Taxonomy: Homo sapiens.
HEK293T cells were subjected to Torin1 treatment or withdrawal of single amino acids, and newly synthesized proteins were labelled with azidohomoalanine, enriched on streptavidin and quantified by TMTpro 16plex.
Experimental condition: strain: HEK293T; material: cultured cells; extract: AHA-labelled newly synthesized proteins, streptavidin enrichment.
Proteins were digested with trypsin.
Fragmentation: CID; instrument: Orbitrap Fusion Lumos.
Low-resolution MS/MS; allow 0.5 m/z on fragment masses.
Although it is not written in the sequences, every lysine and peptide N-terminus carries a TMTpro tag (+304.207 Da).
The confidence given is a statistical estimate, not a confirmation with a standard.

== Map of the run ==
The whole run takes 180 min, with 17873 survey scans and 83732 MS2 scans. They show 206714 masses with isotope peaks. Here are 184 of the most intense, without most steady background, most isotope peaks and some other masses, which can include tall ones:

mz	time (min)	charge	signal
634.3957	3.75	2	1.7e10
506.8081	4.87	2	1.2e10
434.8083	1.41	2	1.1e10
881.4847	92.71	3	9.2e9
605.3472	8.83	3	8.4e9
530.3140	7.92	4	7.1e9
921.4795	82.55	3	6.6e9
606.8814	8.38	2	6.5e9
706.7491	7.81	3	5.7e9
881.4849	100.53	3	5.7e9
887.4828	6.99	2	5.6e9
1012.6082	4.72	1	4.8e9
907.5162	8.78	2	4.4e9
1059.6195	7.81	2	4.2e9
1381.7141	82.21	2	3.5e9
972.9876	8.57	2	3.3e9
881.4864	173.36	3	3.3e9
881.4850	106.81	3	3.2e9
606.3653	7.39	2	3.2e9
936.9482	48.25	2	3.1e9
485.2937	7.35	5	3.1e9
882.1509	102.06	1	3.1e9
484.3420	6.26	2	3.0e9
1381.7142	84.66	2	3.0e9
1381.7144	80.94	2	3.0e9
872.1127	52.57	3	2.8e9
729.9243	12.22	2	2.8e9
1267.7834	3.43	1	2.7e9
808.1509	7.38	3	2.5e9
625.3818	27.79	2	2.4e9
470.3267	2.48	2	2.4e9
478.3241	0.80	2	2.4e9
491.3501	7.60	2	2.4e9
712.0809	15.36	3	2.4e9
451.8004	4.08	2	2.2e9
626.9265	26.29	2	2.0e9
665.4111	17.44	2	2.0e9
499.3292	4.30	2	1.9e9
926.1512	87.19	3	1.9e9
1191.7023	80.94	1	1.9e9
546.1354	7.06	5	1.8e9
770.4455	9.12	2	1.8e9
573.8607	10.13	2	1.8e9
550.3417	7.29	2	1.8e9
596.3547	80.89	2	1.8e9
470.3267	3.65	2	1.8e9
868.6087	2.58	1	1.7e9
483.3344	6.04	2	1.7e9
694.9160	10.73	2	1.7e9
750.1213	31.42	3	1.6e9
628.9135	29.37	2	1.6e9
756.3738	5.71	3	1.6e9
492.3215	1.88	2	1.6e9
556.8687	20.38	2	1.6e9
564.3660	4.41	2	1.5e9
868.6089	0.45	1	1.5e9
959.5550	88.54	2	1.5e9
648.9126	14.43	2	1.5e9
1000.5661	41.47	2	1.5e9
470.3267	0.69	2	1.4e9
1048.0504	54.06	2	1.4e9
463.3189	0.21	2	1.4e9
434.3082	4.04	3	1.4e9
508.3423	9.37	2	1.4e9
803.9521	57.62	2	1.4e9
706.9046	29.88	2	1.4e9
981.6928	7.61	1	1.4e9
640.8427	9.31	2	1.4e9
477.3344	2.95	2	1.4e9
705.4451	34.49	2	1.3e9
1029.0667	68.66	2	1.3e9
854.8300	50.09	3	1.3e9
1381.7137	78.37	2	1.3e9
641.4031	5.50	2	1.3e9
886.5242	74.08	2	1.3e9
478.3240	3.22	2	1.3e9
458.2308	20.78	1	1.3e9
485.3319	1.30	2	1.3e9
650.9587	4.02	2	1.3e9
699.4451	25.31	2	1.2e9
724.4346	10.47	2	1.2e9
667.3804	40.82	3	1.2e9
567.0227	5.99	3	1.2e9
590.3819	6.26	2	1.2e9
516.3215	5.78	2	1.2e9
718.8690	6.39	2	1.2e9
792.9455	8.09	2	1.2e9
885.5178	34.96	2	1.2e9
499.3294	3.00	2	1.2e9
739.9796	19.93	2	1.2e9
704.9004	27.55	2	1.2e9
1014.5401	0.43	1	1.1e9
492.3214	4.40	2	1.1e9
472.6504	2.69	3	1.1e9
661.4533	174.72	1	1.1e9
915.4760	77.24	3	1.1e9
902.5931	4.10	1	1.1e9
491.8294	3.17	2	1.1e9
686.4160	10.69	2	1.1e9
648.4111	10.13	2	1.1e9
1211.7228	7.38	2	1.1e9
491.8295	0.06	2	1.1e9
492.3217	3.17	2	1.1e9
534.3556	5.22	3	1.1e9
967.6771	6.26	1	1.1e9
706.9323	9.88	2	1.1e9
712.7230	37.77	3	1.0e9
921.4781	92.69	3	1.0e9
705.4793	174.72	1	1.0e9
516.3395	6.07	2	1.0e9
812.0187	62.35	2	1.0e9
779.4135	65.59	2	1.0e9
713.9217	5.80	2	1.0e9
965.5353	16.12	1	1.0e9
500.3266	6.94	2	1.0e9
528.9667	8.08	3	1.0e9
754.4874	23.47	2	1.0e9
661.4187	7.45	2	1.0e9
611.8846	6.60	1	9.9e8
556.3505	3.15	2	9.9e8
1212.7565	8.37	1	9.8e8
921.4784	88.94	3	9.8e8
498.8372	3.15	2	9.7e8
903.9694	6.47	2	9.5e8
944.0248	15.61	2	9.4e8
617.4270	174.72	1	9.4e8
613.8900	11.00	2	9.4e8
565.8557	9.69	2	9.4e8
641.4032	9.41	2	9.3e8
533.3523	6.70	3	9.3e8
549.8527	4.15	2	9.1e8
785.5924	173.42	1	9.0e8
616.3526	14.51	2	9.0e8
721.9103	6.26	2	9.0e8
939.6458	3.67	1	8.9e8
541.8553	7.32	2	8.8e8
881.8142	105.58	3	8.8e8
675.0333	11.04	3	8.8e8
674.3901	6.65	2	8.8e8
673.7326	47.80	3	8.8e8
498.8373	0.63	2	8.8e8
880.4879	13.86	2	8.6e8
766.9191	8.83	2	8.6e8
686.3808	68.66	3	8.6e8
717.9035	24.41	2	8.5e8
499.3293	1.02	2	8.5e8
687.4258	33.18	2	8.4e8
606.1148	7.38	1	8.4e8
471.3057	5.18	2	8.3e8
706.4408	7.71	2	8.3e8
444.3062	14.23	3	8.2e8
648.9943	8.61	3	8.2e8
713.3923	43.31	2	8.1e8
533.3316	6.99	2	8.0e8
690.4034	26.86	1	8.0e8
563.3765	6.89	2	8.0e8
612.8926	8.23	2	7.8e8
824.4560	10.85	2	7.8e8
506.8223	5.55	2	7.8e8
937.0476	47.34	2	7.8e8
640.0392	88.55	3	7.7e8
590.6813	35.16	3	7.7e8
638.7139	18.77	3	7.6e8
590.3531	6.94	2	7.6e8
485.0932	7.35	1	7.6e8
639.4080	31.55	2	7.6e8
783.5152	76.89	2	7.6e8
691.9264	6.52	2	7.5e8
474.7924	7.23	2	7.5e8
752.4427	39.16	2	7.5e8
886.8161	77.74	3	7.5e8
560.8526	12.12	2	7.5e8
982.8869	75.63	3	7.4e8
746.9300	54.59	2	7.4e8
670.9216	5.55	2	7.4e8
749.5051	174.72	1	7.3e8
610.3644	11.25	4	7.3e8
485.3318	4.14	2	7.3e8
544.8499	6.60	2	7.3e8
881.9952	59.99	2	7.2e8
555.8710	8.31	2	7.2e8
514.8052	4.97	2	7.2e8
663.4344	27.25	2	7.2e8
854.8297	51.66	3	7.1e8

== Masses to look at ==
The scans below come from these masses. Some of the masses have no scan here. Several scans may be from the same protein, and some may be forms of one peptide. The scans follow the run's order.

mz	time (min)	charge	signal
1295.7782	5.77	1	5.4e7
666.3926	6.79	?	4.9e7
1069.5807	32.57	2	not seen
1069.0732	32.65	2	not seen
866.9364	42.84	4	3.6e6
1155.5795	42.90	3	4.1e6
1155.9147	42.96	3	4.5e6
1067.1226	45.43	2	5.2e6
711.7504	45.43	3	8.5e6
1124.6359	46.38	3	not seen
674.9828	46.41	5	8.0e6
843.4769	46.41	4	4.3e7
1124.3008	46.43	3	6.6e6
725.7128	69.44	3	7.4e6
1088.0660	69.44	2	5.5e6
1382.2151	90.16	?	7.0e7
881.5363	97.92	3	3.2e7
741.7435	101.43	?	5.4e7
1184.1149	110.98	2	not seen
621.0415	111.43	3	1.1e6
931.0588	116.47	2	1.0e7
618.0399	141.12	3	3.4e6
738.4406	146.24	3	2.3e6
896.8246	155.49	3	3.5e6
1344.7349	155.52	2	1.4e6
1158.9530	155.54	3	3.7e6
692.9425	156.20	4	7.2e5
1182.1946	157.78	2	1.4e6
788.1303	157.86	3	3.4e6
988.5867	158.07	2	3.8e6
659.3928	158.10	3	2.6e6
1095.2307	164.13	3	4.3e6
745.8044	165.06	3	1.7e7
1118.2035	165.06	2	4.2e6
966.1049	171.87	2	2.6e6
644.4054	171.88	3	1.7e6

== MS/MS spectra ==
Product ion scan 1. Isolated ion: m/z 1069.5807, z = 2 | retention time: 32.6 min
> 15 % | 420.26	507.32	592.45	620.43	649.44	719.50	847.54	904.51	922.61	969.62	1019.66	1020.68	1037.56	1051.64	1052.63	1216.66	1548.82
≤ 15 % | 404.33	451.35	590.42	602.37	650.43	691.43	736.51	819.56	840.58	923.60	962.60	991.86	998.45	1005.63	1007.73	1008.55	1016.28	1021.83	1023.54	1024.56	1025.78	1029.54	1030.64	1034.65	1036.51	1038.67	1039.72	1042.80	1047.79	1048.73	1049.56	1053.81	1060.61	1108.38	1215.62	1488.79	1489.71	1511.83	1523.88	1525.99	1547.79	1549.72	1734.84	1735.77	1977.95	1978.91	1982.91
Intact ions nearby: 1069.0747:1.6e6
Marked peaks: y1 at 451.35, y3 at 649.44, y6 at 922.61, y7 at 1037.56, y12 at 1547.79, b1 at 404.33, b2 at 590.42, b6 at 1029.54, b8 at 1215.62, b11 at 1488.79, y5-H2O at 847.54, y6-H2O at 904.51, y7-H2O at 1019.66, y3 isotope at 650.43, y6 isotope at 923.60, y7-H2O isotope at 1020.68, b6 isotope at 1030.64, y7 isotope at 1038.67
Sequences that fit:
1) VWPNVEADGSEPTK at M+1 (fairly confident)
2) VWPN[Deamidated]VEADGSEPTK (doubtful)
A deamidated peptide is hard to tell from a heavier isotope of the unmodified one.

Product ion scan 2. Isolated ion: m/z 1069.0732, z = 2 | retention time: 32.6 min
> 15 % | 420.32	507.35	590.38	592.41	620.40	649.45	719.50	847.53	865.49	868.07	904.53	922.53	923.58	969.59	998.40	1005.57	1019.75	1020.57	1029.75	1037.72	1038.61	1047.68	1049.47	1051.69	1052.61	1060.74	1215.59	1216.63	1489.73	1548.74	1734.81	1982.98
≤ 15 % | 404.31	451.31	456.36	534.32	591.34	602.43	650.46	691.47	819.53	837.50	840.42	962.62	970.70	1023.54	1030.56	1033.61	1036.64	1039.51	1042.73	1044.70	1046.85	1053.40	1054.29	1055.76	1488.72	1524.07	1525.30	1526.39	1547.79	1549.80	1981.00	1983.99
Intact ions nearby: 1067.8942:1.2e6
Marked peaks: y1 at 451.31, y3 at 649.45, y5 at 865.49, y6 at 922.53, y7 at 1037.72, y12 at 1547.79, b1 at 404.31, b2 at 590.38, b8 at 1215.59, b11 at 1488.72, y2-H2O at 534.32, y5-H2O at 847.53, y6-H2O at 904.53, y6 isotope at 923.58, y7 isotope at 1038.61
Sequences that fit:
1) VWPNVEADGSEPTK (confident)

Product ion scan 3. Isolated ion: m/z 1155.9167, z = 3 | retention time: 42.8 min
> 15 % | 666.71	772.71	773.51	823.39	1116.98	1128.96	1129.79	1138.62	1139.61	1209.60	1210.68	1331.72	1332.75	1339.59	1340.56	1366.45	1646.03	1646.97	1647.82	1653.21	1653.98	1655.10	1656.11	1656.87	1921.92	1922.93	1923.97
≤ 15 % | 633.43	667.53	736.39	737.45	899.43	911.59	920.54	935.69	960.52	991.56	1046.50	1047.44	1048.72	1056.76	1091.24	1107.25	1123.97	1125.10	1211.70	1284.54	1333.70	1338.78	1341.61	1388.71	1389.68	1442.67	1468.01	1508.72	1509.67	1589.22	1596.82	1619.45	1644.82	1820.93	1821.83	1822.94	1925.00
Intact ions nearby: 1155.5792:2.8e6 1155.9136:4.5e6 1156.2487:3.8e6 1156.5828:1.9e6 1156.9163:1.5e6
Marked peaks: y8 at 960.52, y9 at 1047.44, y10 at 1210.68, y11 at 1339.59, y13 at 1509.67, y14 at 1596.82, y16 at 1821.83, y16++ at 911.59, y17 at 1922.93, y20++ at 1284.54, b4 at 736.39, b5 at 899.43, b6 at 1331.72, b6++ at 666.71, b8++ at 772.71, b9 at 1644.82, b11++ at 935.69, b15++ at 1128.96, b19++ at 1338.78, b21++ at 1468.01, b23++ at 1589.22, y10 isotope at 1211.70, y11 isotope at 1340.56, y16 isotope at 1822.94, y17 isotope at 1923.97
Sequences that fit:
1) SQSEYKPDTPQSGLEYSGIQ[Deamidated]ELEDR (fairly confident)

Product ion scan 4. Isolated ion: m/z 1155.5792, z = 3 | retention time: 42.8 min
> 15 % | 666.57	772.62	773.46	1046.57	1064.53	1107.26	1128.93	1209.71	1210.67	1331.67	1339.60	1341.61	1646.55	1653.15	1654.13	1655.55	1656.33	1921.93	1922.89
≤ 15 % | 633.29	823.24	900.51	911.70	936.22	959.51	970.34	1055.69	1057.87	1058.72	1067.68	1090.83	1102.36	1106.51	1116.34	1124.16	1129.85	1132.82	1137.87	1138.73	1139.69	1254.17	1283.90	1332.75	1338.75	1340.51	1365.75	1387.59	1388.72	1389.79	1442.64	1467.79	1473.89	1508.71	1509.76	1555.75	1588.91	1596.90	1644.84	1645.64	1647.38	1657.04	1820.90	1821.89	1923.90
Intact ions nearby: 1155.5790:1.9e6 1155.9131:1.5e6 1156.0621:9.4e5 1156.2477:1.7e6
Against scan 3, the neutral mass is about 1.01 Da lighter. Recurring here: scan 3's b6, b6++, b8++, b9 and b15++.
Marked peaks: y8 at 959.51, y9 at 1046.57, y10 at 1209.71, y13 at 1508.71, y16 at 1820.90, y17 at 1921.93, y19++ at 1067.68, y20++ at 1283.90, b6 at 1331.67, b6++ at 666.57, b8++ at 772.62, b9 at 1644.84, b9++ at 823.24, b14++ at 1064.53, b15++ at 1128.93, y19-H2O++ at 1058.72, y11 or b19++ at 1338.75, y10 isotope at 1210.67, b6 isotope at 1332.75, y13 isotope at 1509.76, y16 isotope at 1821.89
Sequences that fit:
1) SQSEYKPDTPQSGLEYSGIQELEDR (fairly confident)

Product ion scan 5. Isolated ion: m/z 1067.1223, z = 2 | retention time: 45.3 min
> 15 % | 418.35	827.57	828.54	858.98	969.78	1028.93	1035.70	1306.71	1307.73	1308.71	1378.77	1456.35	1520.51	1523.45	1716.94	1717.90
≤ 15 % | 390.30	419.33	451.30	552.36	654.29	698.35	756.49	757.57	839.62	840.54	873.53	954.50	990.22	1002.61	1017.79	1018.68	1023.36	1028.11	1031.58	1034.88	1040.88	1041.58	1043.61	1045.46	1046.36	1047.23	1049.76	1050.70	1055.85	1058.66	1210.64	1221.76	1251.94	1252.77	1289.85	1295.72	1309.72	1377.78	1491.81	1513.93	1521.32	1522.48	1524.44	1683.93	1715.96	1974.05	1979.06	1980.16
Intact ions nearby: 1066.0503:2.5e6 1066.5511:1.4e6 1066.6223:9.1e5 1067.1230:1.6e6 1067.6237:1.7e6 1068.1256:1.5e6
Marked peaks: y1 at 451.30, y2 at 552.36, y5 at 839.62, y6 at 954.50, y7 at 1041.58, y10 at 1306.71, y10++ at 654.29, y11 at 1377.78, y14 at 1715.96, y14++ at 858.98, b1 at 418.35, b4 at 756.49, b5 at 827.57, y10-NH3 at 1289.85, a1 at 390.30, b1 isotope at 419.33, y5 isotope at 840.54
Sequences that fit:
1) IPQLAPPASDSTVTK (confident)

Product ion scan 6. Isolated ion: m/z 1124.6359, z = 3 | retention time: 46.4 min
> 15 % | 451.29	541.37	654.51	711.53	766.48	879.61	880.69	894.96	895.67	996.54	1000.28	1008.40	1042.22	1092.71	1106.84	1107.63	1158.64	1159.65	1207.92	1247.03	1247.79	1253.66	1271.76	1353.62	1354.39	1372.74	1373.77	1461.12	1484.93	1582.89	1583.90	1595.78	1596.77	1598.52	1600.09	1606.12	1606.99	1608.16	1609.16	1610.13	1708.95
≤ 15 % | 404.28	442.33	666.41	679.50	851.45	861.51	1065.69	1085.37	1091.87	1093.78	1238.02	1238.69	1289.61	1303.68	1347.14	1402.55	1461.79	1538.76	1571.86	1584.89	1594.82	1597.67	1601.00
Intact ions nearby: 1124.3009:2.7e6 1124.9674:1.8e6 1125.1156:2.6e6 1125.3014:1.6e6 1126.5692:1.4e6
Marked peaks: y1 at 451.29, y3 at 666.41, y7 at 1158.64, y8 at 1271.76, y9 at 1372.74, y11 at 1582.89, y12++ at 1008.40, y13++ at 1065.69, y16++ at 1247.03, y17++ at 1303.68, y18++ at 1347.14, y20++ at 1484.93, b1 at 404.28, b4 at 766.48, b5 at 879.61, b10++ at 895.67, b17++ at 1289.61, b18++ at 1353.62, b20++ at 1461.12, y8-H2O at 1253.66, b5-H2O at 861.51, b13-H2O++ at 1042.22, b3 or b9++ at 679.50, y7 isotope at 1159.65, y9 isotope at 1373.77, y11 isotope at 1583.90
Sequences that fit:
1) VFQSLPHEN[Deamidated]KPLTLSNYQTNK (leaning)
2) VFQSLPHENKPLTLSNYQ[Deamidated]TNK (doubtful)
The doubt is over which residue is modified.

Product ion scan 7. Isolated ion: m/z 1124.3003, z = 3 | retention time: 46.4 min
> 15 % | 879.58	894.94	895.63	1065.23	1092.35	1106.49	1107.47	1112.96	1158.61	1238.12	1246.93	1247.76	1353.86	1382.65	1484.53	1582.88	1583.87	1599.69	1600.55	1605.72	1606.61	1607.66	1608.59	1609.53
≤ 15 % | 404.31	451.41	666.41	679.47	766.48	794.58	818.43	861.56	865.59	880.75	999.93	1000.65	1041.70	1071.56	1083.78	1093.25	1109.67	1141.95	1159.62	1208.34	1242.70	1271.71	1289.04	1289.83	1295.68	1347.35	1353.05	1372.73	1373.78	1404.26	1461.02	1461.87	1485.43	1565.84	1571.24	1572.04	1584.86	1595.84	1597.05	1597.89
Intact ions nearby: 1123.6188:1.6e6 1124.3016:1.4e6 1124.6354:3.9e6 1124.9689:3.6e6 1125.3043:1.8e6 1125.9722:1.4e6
Marked peaks: y1 at 451.41, y3 at 666.41, y4 at 794.58, y6 at 1071.56, y7 at 1158.61, y8 at 1271.71, y9 at 1372.73, y11 at 1582.88, y13++ at 1065.23, y16++ at 1246.93, y20++ at 1484.53, b1 at 404.31, b3 at 679.47, b4 at 766.48, b5 at 879.58, b8 at 1242.70, b10++ at 894.94, b14++ at 1107.47, b19++ at 1404.26, b20++ at 1461.02, y11-NH3 at 1565.84, b5-H2O at 861.56, b13-H2O++ at 1041.70, b5 isotope at 880.75, y7 isotope at 1159.62, y9 isotope at 1373.78, y11 isotope at 1583.87
Sequences that fit:
1) VFQSLPHENKPLTLSNYQTNK (confident)

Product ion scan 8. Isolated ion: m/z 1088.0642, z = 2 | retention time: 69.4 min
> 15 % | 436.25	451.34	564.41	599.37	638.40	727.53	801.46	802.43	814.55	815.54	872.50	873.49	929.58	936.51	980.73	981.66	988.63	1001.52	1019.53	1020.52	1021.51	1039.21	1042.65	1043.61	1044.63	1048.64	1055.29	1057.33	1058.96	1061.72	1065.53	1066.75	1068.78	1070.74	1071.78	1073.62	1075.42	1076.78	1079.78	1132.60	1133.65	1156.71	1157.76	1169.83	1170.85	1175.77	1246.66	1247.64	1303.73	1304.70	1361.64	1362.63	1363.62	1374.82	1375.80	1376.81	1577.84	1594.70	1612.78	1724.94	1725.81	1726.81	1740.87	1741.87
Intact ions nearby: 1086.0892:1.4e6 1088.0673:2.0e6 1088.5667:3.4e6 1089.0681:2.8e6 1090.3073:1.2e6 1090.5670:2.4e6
Marked peaks: y1 at 451.34, y2 at 564.41, y3 at 727.53, y4 at 814.55, y5 at 929.58, y6 at 1043.61, y7 at 1156.71, y8 at 1303.73, y9 at 1374.82, b1 at 436.25, b2 at 599.37, b4 at 801.46, b5 at 872.50, b6 at 1019.53, b7 at 1132.60, b8 at 1246.66, b9 at 1361.64, b12 at 1724.94, b6-H2O at 1001.52, b11-NH3 at 1594.70, b4 isotope at 802.43, y4 isotope at 815.54
Sequences that fit:
1) MYSDAFLNDSYLK (confident)

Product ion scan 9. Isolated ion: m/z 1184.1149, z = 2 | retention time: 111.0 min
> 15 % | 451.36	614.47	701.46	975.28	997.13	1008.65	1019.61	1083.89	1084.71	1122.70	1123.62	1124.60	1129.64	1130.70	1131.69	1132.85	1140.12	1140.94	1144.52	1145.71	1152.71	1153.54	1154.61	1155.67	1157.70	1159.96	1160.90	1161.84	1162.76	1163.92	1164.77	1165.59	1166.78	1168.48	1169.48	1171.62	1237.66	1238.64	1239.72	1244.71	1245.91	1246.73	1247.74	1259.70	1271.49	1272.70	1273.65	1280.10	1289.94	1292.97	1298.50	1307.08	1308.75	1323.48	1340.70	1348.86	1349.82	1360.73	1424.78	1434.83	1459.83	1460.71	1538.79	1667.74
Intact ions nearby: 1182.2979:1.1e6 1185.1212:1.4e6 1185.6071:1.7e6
Marked peaks: y1 at 451.36, y2 at 614.47, y3 at 701.46, y6 at 1129.64, y7 at 1244.71, b7 at 1008.65, b8 at 1123.62, b9 at 1238.64, b10 at 1424.78, b9 isotope at 1239.72
Sequences that fit:
1) SAMQ[Deamidated]SVVDDWIESYK (doubtful)
2) SAMQSVVDDWIESYK at M+1 (doubtful)
A deamidated peptide is hard to tell from a heavier isotope of the unmodified one.

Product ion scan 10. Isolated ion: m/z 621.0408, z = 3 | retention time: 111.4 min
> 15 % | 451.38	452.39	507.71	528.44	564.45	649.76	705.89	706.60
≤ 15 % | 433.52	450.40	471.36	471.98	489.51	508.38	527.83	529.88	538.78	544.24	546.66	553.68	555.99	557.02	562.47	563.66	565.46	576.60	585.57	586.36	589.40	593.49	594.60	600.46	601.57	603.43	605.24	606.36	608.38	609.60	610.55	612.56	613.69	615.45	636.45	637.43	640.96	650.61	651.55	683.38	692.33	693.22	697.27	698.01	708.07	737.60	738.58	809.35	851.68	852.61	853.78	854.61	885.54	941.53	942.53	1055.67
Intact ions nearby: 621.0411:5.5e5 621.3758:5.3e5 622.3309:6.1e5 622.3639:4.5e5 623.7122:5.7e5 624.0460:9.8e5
Marked peaks: y1 at 451.38, y2 at 564.45, b3 at 636.45, b4 at 737.60, b6 at 941.53, b7++ at 527.83, b8++ at 585.57, b9++ at 649.76, b10++ or y10++ at 705.89, y2 isotope at 565.46
Sequences that fit:
1) FALTFGLDQLK (leaning)
2) FALTFGLDQIK (doubtful)
The sequence fits with Ile and with Leu.

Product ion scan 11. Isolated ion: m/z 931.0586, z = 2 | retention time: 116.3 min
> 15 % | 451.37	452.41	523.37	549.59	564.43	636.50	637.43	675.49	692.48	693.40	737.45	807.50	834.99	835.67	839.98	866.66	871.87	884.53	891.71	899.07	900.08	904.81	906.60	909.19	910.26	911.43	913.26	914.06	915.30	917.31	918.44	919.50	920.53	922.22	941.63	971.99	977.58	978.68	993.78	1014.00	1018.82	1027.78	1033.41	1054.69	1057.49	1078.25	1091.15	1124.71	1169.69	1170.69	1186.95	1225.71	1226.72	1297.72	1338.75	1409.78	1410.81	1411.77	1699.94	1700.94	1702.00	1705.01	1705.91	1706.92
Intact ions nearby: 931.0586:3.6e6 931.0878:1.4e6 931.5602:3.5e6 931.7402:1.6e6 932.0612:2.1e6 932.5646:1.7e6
Marked peaks: y1 at 451.37, y2 at 564.43, y3 at 692.48, y4 at 807.50, y6 at 977.58, y7 at 1124.71, y8 at 1225.71, y9 at 1338.75, y10 at 1409.78, b2 at 523.37, b3 at 636.50, b4 at 737.45, b5 at 884.53, b6 at 941.63, b7 at 1054.69, b8 at 1169.69, b9 at 1297.72, b10 at 1410.81, precursor-H2O++ at 922.22, y6 isotope at 978.68, b8 isotope at 1170.69, y8 isotope at 1226.72, b10 isotope at 1411.77
Sequences that fit:
1) FALTFGLDQLK (leaning)
2) FALTFGLDQIK (doubtful)
The sequence fits with Ile and with Leu.

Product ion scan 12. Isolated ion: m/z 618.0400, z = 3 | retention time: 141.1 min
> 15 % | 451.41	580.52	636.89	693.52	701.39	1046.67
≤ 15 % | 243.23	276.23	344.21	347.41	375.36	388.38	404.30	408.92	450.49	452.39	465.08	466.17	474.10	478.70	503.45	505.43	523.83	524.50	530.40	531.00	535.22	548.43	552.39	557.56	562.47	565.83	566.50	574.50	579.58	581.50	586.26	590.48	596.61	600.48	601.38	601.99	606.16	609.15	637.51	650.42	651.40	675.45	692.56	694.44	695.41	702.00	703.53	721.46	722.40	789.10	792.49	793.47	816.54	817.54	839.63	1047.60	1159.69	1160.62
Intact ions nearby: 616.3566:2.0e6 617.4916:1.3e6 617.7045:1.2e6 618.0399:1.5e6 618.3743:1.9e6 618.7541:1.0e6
Marked peaks: y1 at 451.41, y3 at 693.52, y3++ at 347.41, b1 at 404.30, b2 at 590.48, b3 at 703.53, b4 at 816.54, b4++ at 408.92, b6 at 1046.67, b6++ at 523.83, b7 at 1159.69, b8++ at 636.89, b9++ at 701.39, y7-H2O++ at 566.50, y2 or b7++ at 580.52, y3 isotope at 694.44, b4 isotope at 817.54, b6 isotope at 1047.60, b7 isotope at 1160.62
Sequences that fit:
1) VWLIDDILEK (confident)

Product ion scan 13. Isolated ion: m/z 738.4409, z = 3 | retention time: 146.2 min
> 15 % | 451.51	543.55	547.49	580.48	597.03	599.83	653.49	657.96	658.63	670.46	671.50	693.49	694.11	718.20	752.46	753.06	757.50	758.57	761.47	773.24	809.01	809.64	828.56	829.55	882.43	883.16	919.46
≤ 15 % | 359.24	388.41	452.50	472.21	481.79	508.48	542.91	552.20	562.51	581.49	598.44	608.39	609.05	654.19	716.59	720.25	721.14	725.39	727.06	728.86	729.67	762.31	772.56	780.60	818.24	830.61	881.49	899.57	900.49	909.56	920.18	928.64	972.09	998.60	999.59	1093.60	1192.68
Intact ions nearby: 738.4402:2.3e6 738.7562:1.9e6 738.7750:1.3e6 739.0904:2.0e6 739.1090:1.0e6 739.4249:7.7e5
Marked peaks: y3 at 359.24, y4 at 472.21, y6 at 670.46, y7 at 757.50, y8 at 828.56, y9 at 899.57, y10 at 998.60, y12++ at 599.83, b9++ at 657.96, b10++ at 693.49, b12++ at 772.56, y9-H2O at 881.49, y11-H2O at 1093.60, y11-H2O++ at 547.49, b11-H2O++ at 720.25, y6 isotope at 671.50, y9 isotope at 900.49
Sequences that fit:
1) IIIEELSLVAASPTLSPR (confident)

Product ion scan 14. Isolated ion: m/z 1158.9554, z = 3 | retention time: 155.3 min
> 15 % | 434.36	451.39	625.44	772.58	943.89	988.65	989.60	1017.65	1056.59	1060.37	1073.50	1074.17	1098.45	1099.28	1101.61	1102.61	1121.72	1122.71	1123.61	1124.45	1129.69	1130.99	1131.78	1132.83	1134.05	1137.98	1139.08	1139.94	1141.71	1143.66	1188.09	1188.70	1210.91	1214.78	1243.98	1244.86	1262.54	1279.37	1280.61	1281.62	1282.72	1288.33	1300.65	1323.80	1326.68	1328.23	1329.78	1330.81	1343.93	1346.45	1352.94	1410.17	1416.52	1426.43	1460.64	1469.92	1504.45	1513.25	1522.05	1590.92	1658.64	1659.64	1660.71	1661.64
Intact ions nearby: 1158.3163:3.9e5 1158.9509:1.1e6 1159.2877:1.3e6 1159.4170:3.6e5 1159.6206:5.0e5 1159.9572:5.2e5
Marked peaks: y1 at 451.39, y3 at 625.44, y4 at 772.58, y6 at 988.65, y7 at 1101.61, y8 at 1214.78, y9 at 1329.78, y12 at 1660.71, y17++ at 1098.45, b7 at 1056.59, b8 at 1143.66, b9 at 1280.61, b15++ at 943.89, b17++ at 1073.50, b18++ at 1130.99, b19++ at 1188.09, b1 or y1-NH3 at 434.36, y6 isotope at 989.60, b9 isotope at 1281.62, y9 isotope at 1330.81, y12 isotope at 1661.64
Sequences that fit:
1) EPNPQGESHPPLNLAFLDILSEFSSK (fairly confident)

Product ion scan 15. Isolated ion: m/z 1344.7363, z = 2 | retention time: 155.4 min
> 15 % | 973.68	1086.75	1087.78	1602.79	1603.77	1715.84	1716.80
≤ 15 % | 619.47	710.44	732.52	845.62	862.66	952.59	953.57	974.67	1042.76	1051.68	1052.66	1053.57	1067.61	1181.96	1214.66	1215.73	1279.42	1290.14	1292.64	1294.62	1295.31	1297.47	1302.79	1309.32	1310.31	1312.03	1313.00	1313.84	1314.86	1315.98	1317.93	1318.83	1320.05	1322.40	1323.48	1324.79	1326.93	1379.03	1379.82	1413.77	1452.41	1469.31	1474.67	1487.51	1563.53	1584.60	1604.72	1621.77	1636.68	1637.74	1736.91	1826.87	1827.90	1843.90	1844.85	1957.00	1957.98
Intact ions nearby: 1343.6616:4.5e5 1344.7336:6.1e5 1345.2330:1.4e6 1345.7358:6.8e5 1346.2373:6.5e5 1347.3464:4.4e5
Marked peaks: y6 at 710.44, y8 at 952.59, y9 at 1067.61, y10 at 1214.66, y13 at 1602.79, y14 at 1715.84, y15 at 1843.90, y16 at 1957.00, b3 at 619.47, b4 at 732.52, b5 at 845.62, b6 at 973.68, b7 at 1086.75, b12 at 1736.91, y15-NH3 at 1826.87, y8 isotope at 953.57, b6 isotope at 974.67, b7 isotope at 1087.78, y10 isotope at 1215.73, y13 isotope at 1603.77, y14 isotope at 1716.80, y15-NH3 isotope at 1827.90, y15 isotope at 1844.85, y16 isotope at 1957.98
Sequences that fit:
1) VTNLLQLPQYFDLEIYTTGR (fairly confident)

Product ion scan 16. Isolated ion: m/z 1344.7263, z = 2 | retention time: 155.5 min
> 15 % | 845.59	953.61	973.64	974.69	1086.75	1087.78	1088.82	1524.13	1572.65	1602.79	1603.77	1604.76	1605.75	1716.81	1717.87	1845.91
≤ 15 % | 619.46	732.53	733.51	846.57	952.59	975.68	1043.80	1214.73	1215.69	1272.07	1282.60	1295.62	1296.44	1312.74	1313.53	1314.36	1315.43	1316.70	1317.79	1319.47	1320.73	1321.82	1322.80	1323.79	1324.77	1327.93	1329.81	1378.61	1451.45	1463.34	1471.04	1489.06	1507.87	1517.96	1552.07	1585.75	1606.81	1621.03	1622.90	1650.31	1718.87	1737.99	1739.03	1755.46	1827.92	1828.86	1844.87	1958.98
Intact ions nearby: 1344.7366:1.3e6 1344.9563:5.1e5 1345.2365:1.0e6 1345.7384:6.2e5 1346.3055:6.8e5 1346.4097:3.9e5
Same precursor as scan 15 and at about the same time. Recurring here: that scan's b3, b4, b5, b6, b7, y8, y10 and y13.
Marked peaks: y8 at 952.59, y10 at 1214.73, y13 at 1602.79, b3 at 619.46, b4 at 732.53, b5 at 845.59, b6 at 973.64, b7 at 1086.75
Sequences that fit:
1) VTNLLQLPQYFDLEIYTTGR (fairly confident)

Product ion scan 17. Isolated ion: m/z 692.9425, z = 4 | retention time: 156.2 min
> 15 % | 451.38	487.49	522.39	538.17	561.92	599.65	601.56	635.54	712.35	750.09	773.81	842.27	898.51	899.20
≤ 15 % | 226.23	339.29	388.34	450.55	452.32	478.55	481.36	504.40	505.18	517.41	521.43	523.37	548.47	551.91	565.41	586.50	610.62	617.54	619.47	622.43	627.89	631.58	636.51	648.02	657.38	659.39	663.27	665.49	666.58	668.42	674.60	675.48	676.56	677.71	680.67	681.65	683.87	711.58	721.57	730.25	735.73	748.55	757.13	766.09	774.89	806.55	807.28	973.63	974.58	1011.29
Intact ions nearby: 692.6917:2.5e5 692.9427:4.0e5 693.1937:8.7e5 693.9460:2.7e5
Marked peaks: y1 at 451.38, y2 at 522.39, y3 at 635.54, y4 at 748.55, y6 at 973.63, y6++ at 487.49, b8++ at 757.13, b9++ at 806.55, b10++ at 842.27, b11++ at 898.51, b13++ at 1011.29, y2-H2O at 504.40, y3-H2O at 617.54, y1 isotope at 452.32, y2 isotope at 523.37, y3 isotope at 636.51, y6 isotope at 974.58
Sequences that fit:
1) TKITELFAVALPQLLAK (confident)

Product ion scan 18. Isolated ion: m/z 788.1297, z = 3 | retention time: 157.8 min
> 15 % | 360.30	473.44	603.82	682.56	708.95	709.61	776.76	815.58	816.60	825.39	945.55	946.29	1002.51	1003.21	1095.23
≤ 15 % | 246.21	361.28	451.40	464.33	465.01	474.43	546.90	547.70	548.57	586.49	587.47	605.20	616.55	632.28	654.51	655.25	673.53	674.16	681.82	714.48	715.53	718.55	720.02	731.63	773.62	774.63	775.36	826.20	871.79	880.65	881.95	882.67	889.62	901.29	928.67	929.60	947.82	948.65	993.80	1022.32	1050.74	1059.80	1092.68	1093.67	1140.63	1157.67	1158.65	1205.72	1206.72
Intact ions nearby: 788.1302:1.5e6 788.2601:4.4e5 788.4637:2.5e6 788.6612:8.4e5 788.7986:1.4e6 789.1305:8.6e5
Marked peaks: y2 at 246.21, y3 at 360.30, y4 at 473.44, y5 at 586.49, y6 at 714.48, y7 at 815.58, y8 at 928.67, y8++ at 465.01, y11 at 1157.67, y13++ at 709.61, b3 at 616.55, b4 at 673.53, b9 at 1092.68, b9++ at 546.90, b10 at 1205.72, b10++ at 603.82, b12++ at 682.56, b14++ at 774.63, b15++ at 825.39, b18++ at 1002.51, b17++ or b8 at 945.55, y3 isotope at 361.28, y4 isotope at 474.43, y5 isotope at 587.47, y6 isotope at 715.53, b9 isotope at 1093.67
Sequences that fit:
1) VLVGGGTGFIGTALTQLLNAR (confident)

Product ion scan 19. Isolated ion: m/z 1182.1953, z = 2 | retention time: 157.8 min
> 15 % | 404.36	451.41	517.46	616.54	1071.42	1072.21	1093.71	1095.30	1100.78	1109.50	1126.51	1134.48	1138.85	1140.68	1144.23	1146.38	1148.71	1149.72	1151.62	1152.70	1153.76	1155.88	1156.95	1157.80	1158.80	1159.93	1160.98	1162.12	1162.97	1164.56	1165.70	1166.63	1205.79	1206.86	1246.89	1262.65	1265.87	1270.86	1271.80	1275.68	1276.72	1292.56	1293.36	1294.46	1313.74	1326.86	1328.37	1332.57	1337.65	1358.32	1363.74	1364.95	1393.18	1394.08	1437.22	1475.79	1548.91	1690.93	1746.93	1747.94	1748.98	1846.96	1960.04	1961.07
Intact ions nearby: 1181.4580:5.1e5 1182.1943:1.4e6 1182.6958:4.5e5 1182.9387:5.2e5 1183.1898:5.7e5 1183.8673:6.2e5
Marked peaks: y12 at 1271.80, y14 at 1475.79, y17 at 1690.93, y18 at 1747.94, y19 at 1846.96, y20 at 1960.04, b1 at 404.36, b2 at 517.46, b3 at 616.54, b10 at 1205.79, b12 at 1363.74, y11-H2O at 1140.68, b10 isotope at 1206.86, y18 isotope at 1748.98, y20 isotope at 1961.07
Sequences that fit:
1) VLVGGGTGFIGTALTQ[Deamidated]LLNAR (tentative)
2) VLVGGGTGFIGTALTQLLN[Deamidated]AR (doubtful)

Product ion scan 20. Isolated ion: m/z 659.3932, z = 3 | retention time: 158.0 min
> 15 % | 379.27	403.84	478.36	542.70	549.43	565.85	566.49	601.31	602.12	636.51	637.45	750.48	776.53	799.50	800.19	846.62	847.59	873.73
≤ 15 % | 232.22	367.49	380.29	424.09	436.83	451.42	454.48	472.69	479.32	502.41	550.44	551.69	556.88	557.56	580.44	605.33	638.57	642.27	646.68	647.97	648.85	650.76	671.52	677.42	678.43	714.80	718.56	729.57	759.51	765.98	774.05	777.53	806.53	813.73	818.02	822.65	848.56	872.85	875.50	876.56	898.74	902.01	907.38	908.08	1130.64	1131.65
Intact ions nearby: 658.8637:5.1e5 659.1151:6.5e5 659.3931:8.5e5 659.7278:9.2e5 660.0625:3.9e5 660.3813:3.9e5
Marked peaks: y2 at 232.22, y3 at 379.27, y4 at 478.36, y5 at 549.43, y6 at 677.42, y7 at 776.53, y8 at 875.50, y11 at 1130.64, y11++ at 565.85, b3 at 636.51, b4++ at 367.49, b5 at 846.62, b8++ at 551.69, b9++ at 601.31, b10++ at 650.76, b13++ at 799.50, y7-NH3 at 759.51, y11-H2O++ at 556.88, y14-H2O++ at 718.56, b8-H2O++ at 542.70, y3 isotope at 380.29, y5 isotope at 550.44, b3 isotope at 637.45
Sequences that fit:
1) AFIPLPSAVVQAVFGR (confident)

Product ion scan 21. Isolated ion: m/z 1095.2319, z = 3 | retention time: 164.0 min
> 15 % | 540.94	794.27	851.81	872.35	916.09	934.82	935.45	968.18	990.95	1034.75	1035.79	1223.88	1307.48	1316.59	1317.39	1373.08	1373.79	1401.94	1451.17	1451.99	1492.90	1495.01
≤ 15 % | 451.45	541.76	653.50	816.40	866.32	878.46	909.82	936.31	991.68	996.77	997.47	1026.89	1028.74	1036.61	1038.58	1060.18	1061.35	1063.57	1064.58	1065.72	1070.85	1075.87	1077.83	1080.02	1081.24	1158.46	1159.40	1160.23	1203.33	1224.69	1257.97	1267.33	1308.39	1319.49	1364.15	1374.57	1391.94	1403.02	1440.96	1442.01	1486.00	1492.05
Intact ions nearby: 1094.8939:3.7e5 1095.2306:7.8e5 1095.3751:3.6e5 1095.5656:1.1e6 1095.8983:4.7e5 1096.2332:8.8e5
Marked peaks: y6 at 653.50, y9 at 968.18, b4++ at 540.94, b8++ at 794.27, b9++ at 851.81, b11++ at 935.45, b13++ at 1035.79, b18++ at 1316.59, b19++ at 1373.08, b21++ at 1451.17, b4-NH3 at 1063.57, b21-H2O++ at 1442.01
Sequences that fit:
1) TELKPDFFDPASIMDESVLGVSMF (fairly confident)

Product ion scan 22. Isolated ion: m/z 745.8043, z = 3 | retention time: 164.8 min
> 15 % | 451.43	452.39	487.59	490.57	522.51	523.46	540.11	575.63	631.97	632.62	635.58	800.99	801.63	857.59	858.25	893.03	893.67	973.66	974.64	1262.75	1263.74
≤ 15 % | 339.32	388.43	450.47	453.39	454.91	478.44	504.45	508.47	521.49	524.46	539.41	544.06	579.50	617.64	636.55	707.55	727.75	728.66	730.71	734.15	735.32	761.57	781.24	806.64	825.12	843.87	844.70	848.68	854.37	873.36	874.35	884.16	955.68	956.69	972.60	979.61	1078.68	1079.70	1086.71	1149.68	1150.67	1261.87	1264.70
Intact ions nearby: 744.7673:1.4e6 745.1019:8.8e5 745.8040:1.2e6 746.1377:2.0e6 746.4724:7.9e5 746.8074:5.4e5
Against scan 17, the neutral mass is about 533.35 Da lighter. The peaks in common include scan 17's y1, y2, y3, y6 and y6++. Moved by the same mass, divided by the ion's charge: scan 17's b8++ to 490.57 (b6++ here), b9++ to 540.11 (b7++ here), b10++ to 575.63 (b8++ here), b11++ to 631.97 (b9++ here).
Marked peaks: y1 at 451.43, y2 at 522.51, y3 at 635.58, y6 at 973.66, y6++ at 487.59, y7 at 1086.71, y7++ at 544.06, y8++ at 579.50, b4 at 761.57, b6 at 979.61, b6++ at 490.57, b7 at 1078.68, b7++ at 540.11, b8 at 1149.68, b8++ at 575.63, b9 at 1262.75, b9++ at 631.97, b12++ at 800.99, b13++ at 857.59, b14++ at 893.03, y2-H2O at 504.45, y6-H2O at 955.68, b14-H2O++ at 884.16, y1 isotope at 452.39, y2 isotope at 523.46, y3 isotope at 636.55, y6 isotope at 974.64, b7 isotope at 1079.70, b8 isotope at 1150.67, b9 isotope at 1263.74
Sequences that fit:
1) ITELFAVALPQLLAK (confident)

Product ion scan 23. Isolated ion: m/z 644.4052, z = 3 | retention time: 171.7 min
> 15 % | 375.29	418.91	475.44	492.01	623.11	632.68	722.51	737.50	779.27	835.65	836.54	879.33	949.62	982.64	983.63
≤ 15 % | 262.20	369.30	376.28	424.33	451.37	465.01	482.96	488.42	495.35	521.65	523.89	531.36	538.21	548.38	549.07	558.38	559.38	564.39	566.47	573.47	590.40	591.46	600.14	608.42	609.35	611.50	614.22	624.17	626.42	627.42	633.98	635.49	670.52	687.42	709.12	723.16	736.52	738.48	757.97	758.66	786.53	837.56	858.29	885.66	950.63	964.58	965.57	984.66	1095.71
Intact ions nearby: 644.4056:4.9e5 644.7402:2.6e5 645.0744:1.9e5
Marked peaks: y2 at 262.20, y3 at 375.29, y4 at 488.42, y5 at 559.38, y6 at 687.42, y7 at 786.53, y8 at 885.66, y9 at 982.64, y9++ at 492.01, y10 at 1095.71, y10++ at 548.38, b3 at 590.40, b4 at 737.50, b4++ at 369.30, b5 at 836.54, b5++ at 418.91, b6 at 949.62, b6++ at 475.44, b7++ at 523.89, b8++ at 573.47, b9++ at 623.11, b11++ at 722.51, b12++ at 779.27, b13++ at 835.65, b14++ at 879.33, y6-NH3 at 670.52, y9-H2O at 964.58, y9-H2O++ at 482.96, b8-H2O++ at 564.39, y3 isotope at 376.28, b4 isotope at 738.48, b5 isotope at 837.56, b6 isotope at 950.63, y9 isotope at 983.63
Sequences that fit:
1) TLAFVIPVVQALLSR (confident)

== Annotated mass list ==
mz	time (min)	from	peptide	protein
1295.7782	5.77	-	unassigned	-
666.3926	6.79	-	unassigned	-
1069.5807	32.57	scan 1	VWPNVEADGSEPTK at M+1	PIK3C3
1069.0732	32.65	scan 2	VWPNVEADGSEPTK	PIK3C3
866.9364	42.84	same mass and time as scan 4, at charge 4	SQSEYKPDTPQSGLEYSGIQELEDR	PKN2
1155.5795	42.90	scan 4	SQSEYKPDTPQSGLEYSGIQELEDR	PKN2
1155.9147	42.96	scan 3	SQSEYKPDTPQSGLEYSGIQ[Deamidated]ELEDR	PKN2
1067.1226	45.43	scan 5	IPQLAPPASDSTVTK	PKN2
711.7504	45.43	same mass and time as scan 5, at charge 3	IPQLAPPASDSTVTK	PKN2
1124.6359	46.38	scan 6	VFQSLPHEN[Deamidated]KPLTLSNYQTNK (site uncertain)	CSTB
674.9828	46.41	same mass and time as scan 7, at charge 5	VFQSLPHENKPLTLSNYQTNK	CSTB
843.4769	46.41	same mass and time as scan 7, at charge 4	VFQSLPHENKPLTLSNYQTNK	CSTB
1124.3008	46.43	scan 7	VFQSLPHENKPLTLSNYQTNK	CSTB
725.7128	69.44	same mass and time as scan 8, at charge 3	MYSDAFLNDSYLK	STAG2 (or a close relative)
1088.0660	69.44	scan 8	MYSDAFLNDSYLK	STAG2 (or a close relative)
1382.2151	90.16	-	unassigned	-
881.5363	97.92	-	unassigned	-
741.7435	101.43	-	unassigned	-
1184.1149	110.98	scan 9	SAMQ[Deamidated]SVVDDWIESYK (only a guess)	STAG2 (or a close relative), if the peptide is right
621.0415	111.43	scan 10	FALTFGLDQLK (I or L uncertain)	STAG2 (or a close relative)
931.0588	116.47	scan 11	FALTFGLDQLK (I or L uncertain)	STAG2 (or a close relative)
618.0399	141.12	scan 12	VWLIDDILEK	PUS1
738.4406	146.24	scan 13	IIIEELSLVAASPTLSPR	PKN2
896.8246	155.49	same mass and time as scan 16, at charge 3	VTNLLQLPQYFDLEIYTTGR	STAG2
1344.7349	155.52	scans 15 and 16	VTNLLQLPQYFDLEIYTTGR	STAG2
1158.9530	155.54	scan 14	EPNPQGESHPPLNLAFLDILSEFSSK	STAG2
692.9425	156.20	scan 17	TKITELFAVALPQLLAK	STAG2
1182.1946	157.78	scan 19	VLVGGGTGFIGTALTQ[Deamidated]LLNAR (only a guess)	SDR39U1, if the peptide is right
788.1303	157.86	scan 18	VLVGGGTGFIGTALTQLLNAR	SDR39U1
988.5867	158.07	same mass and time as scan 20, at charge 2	AFIPLPSAVVQAVFGR	SDR39U1
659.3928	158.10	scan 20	AFIPLPSAVVQAVFGR	SDR39U1
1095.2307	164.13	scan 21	TELKPDFFDPASIMDESVLGVSMF	STAG2
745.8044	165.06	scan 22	ITELFAVALPQLLAK	STAG2
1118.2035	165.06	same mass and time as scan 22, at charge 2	ITELFAVALPQLLAK	STAG2
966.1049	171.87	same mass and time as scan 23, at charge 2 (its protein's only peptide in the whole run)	TLAFVIPVVQALLSR	DDX51 (rests on one peptide)
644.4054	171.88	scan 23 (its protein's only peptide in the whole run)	TLAFVIPVVQALLSR	DDX51 (rests on one peptide)

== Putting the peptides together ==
- Scans 3, 4, 5 and 13: 3 peptides of Serine/threonine-protein kinase N2 (PKN2, Q16513). These scans cover residues 291-308, 551-565 and 620-644 of its 984 residues.
- Scans 8, 10, 11, 14, 15, 16, 17, 21 and 22: 7 peptides of Cohesin subunit SA-2 (STAG2, Q8N3U4). These scans cover residues 318-330, 561-577, 585-604, 955-965, 984-1009 and 1208-1231 of its 1231 residues. 2 of the peptides could also come from a close relative. Scan 9 may belong here too.
- Scans 18 and 20: 2 peptides of Epimerase family protein SDR39U1 (SDR39U1, Q9NRG7). These scans cover residues 3-23 and 240-255 of its 293 residues. Scan 19 may belong here too.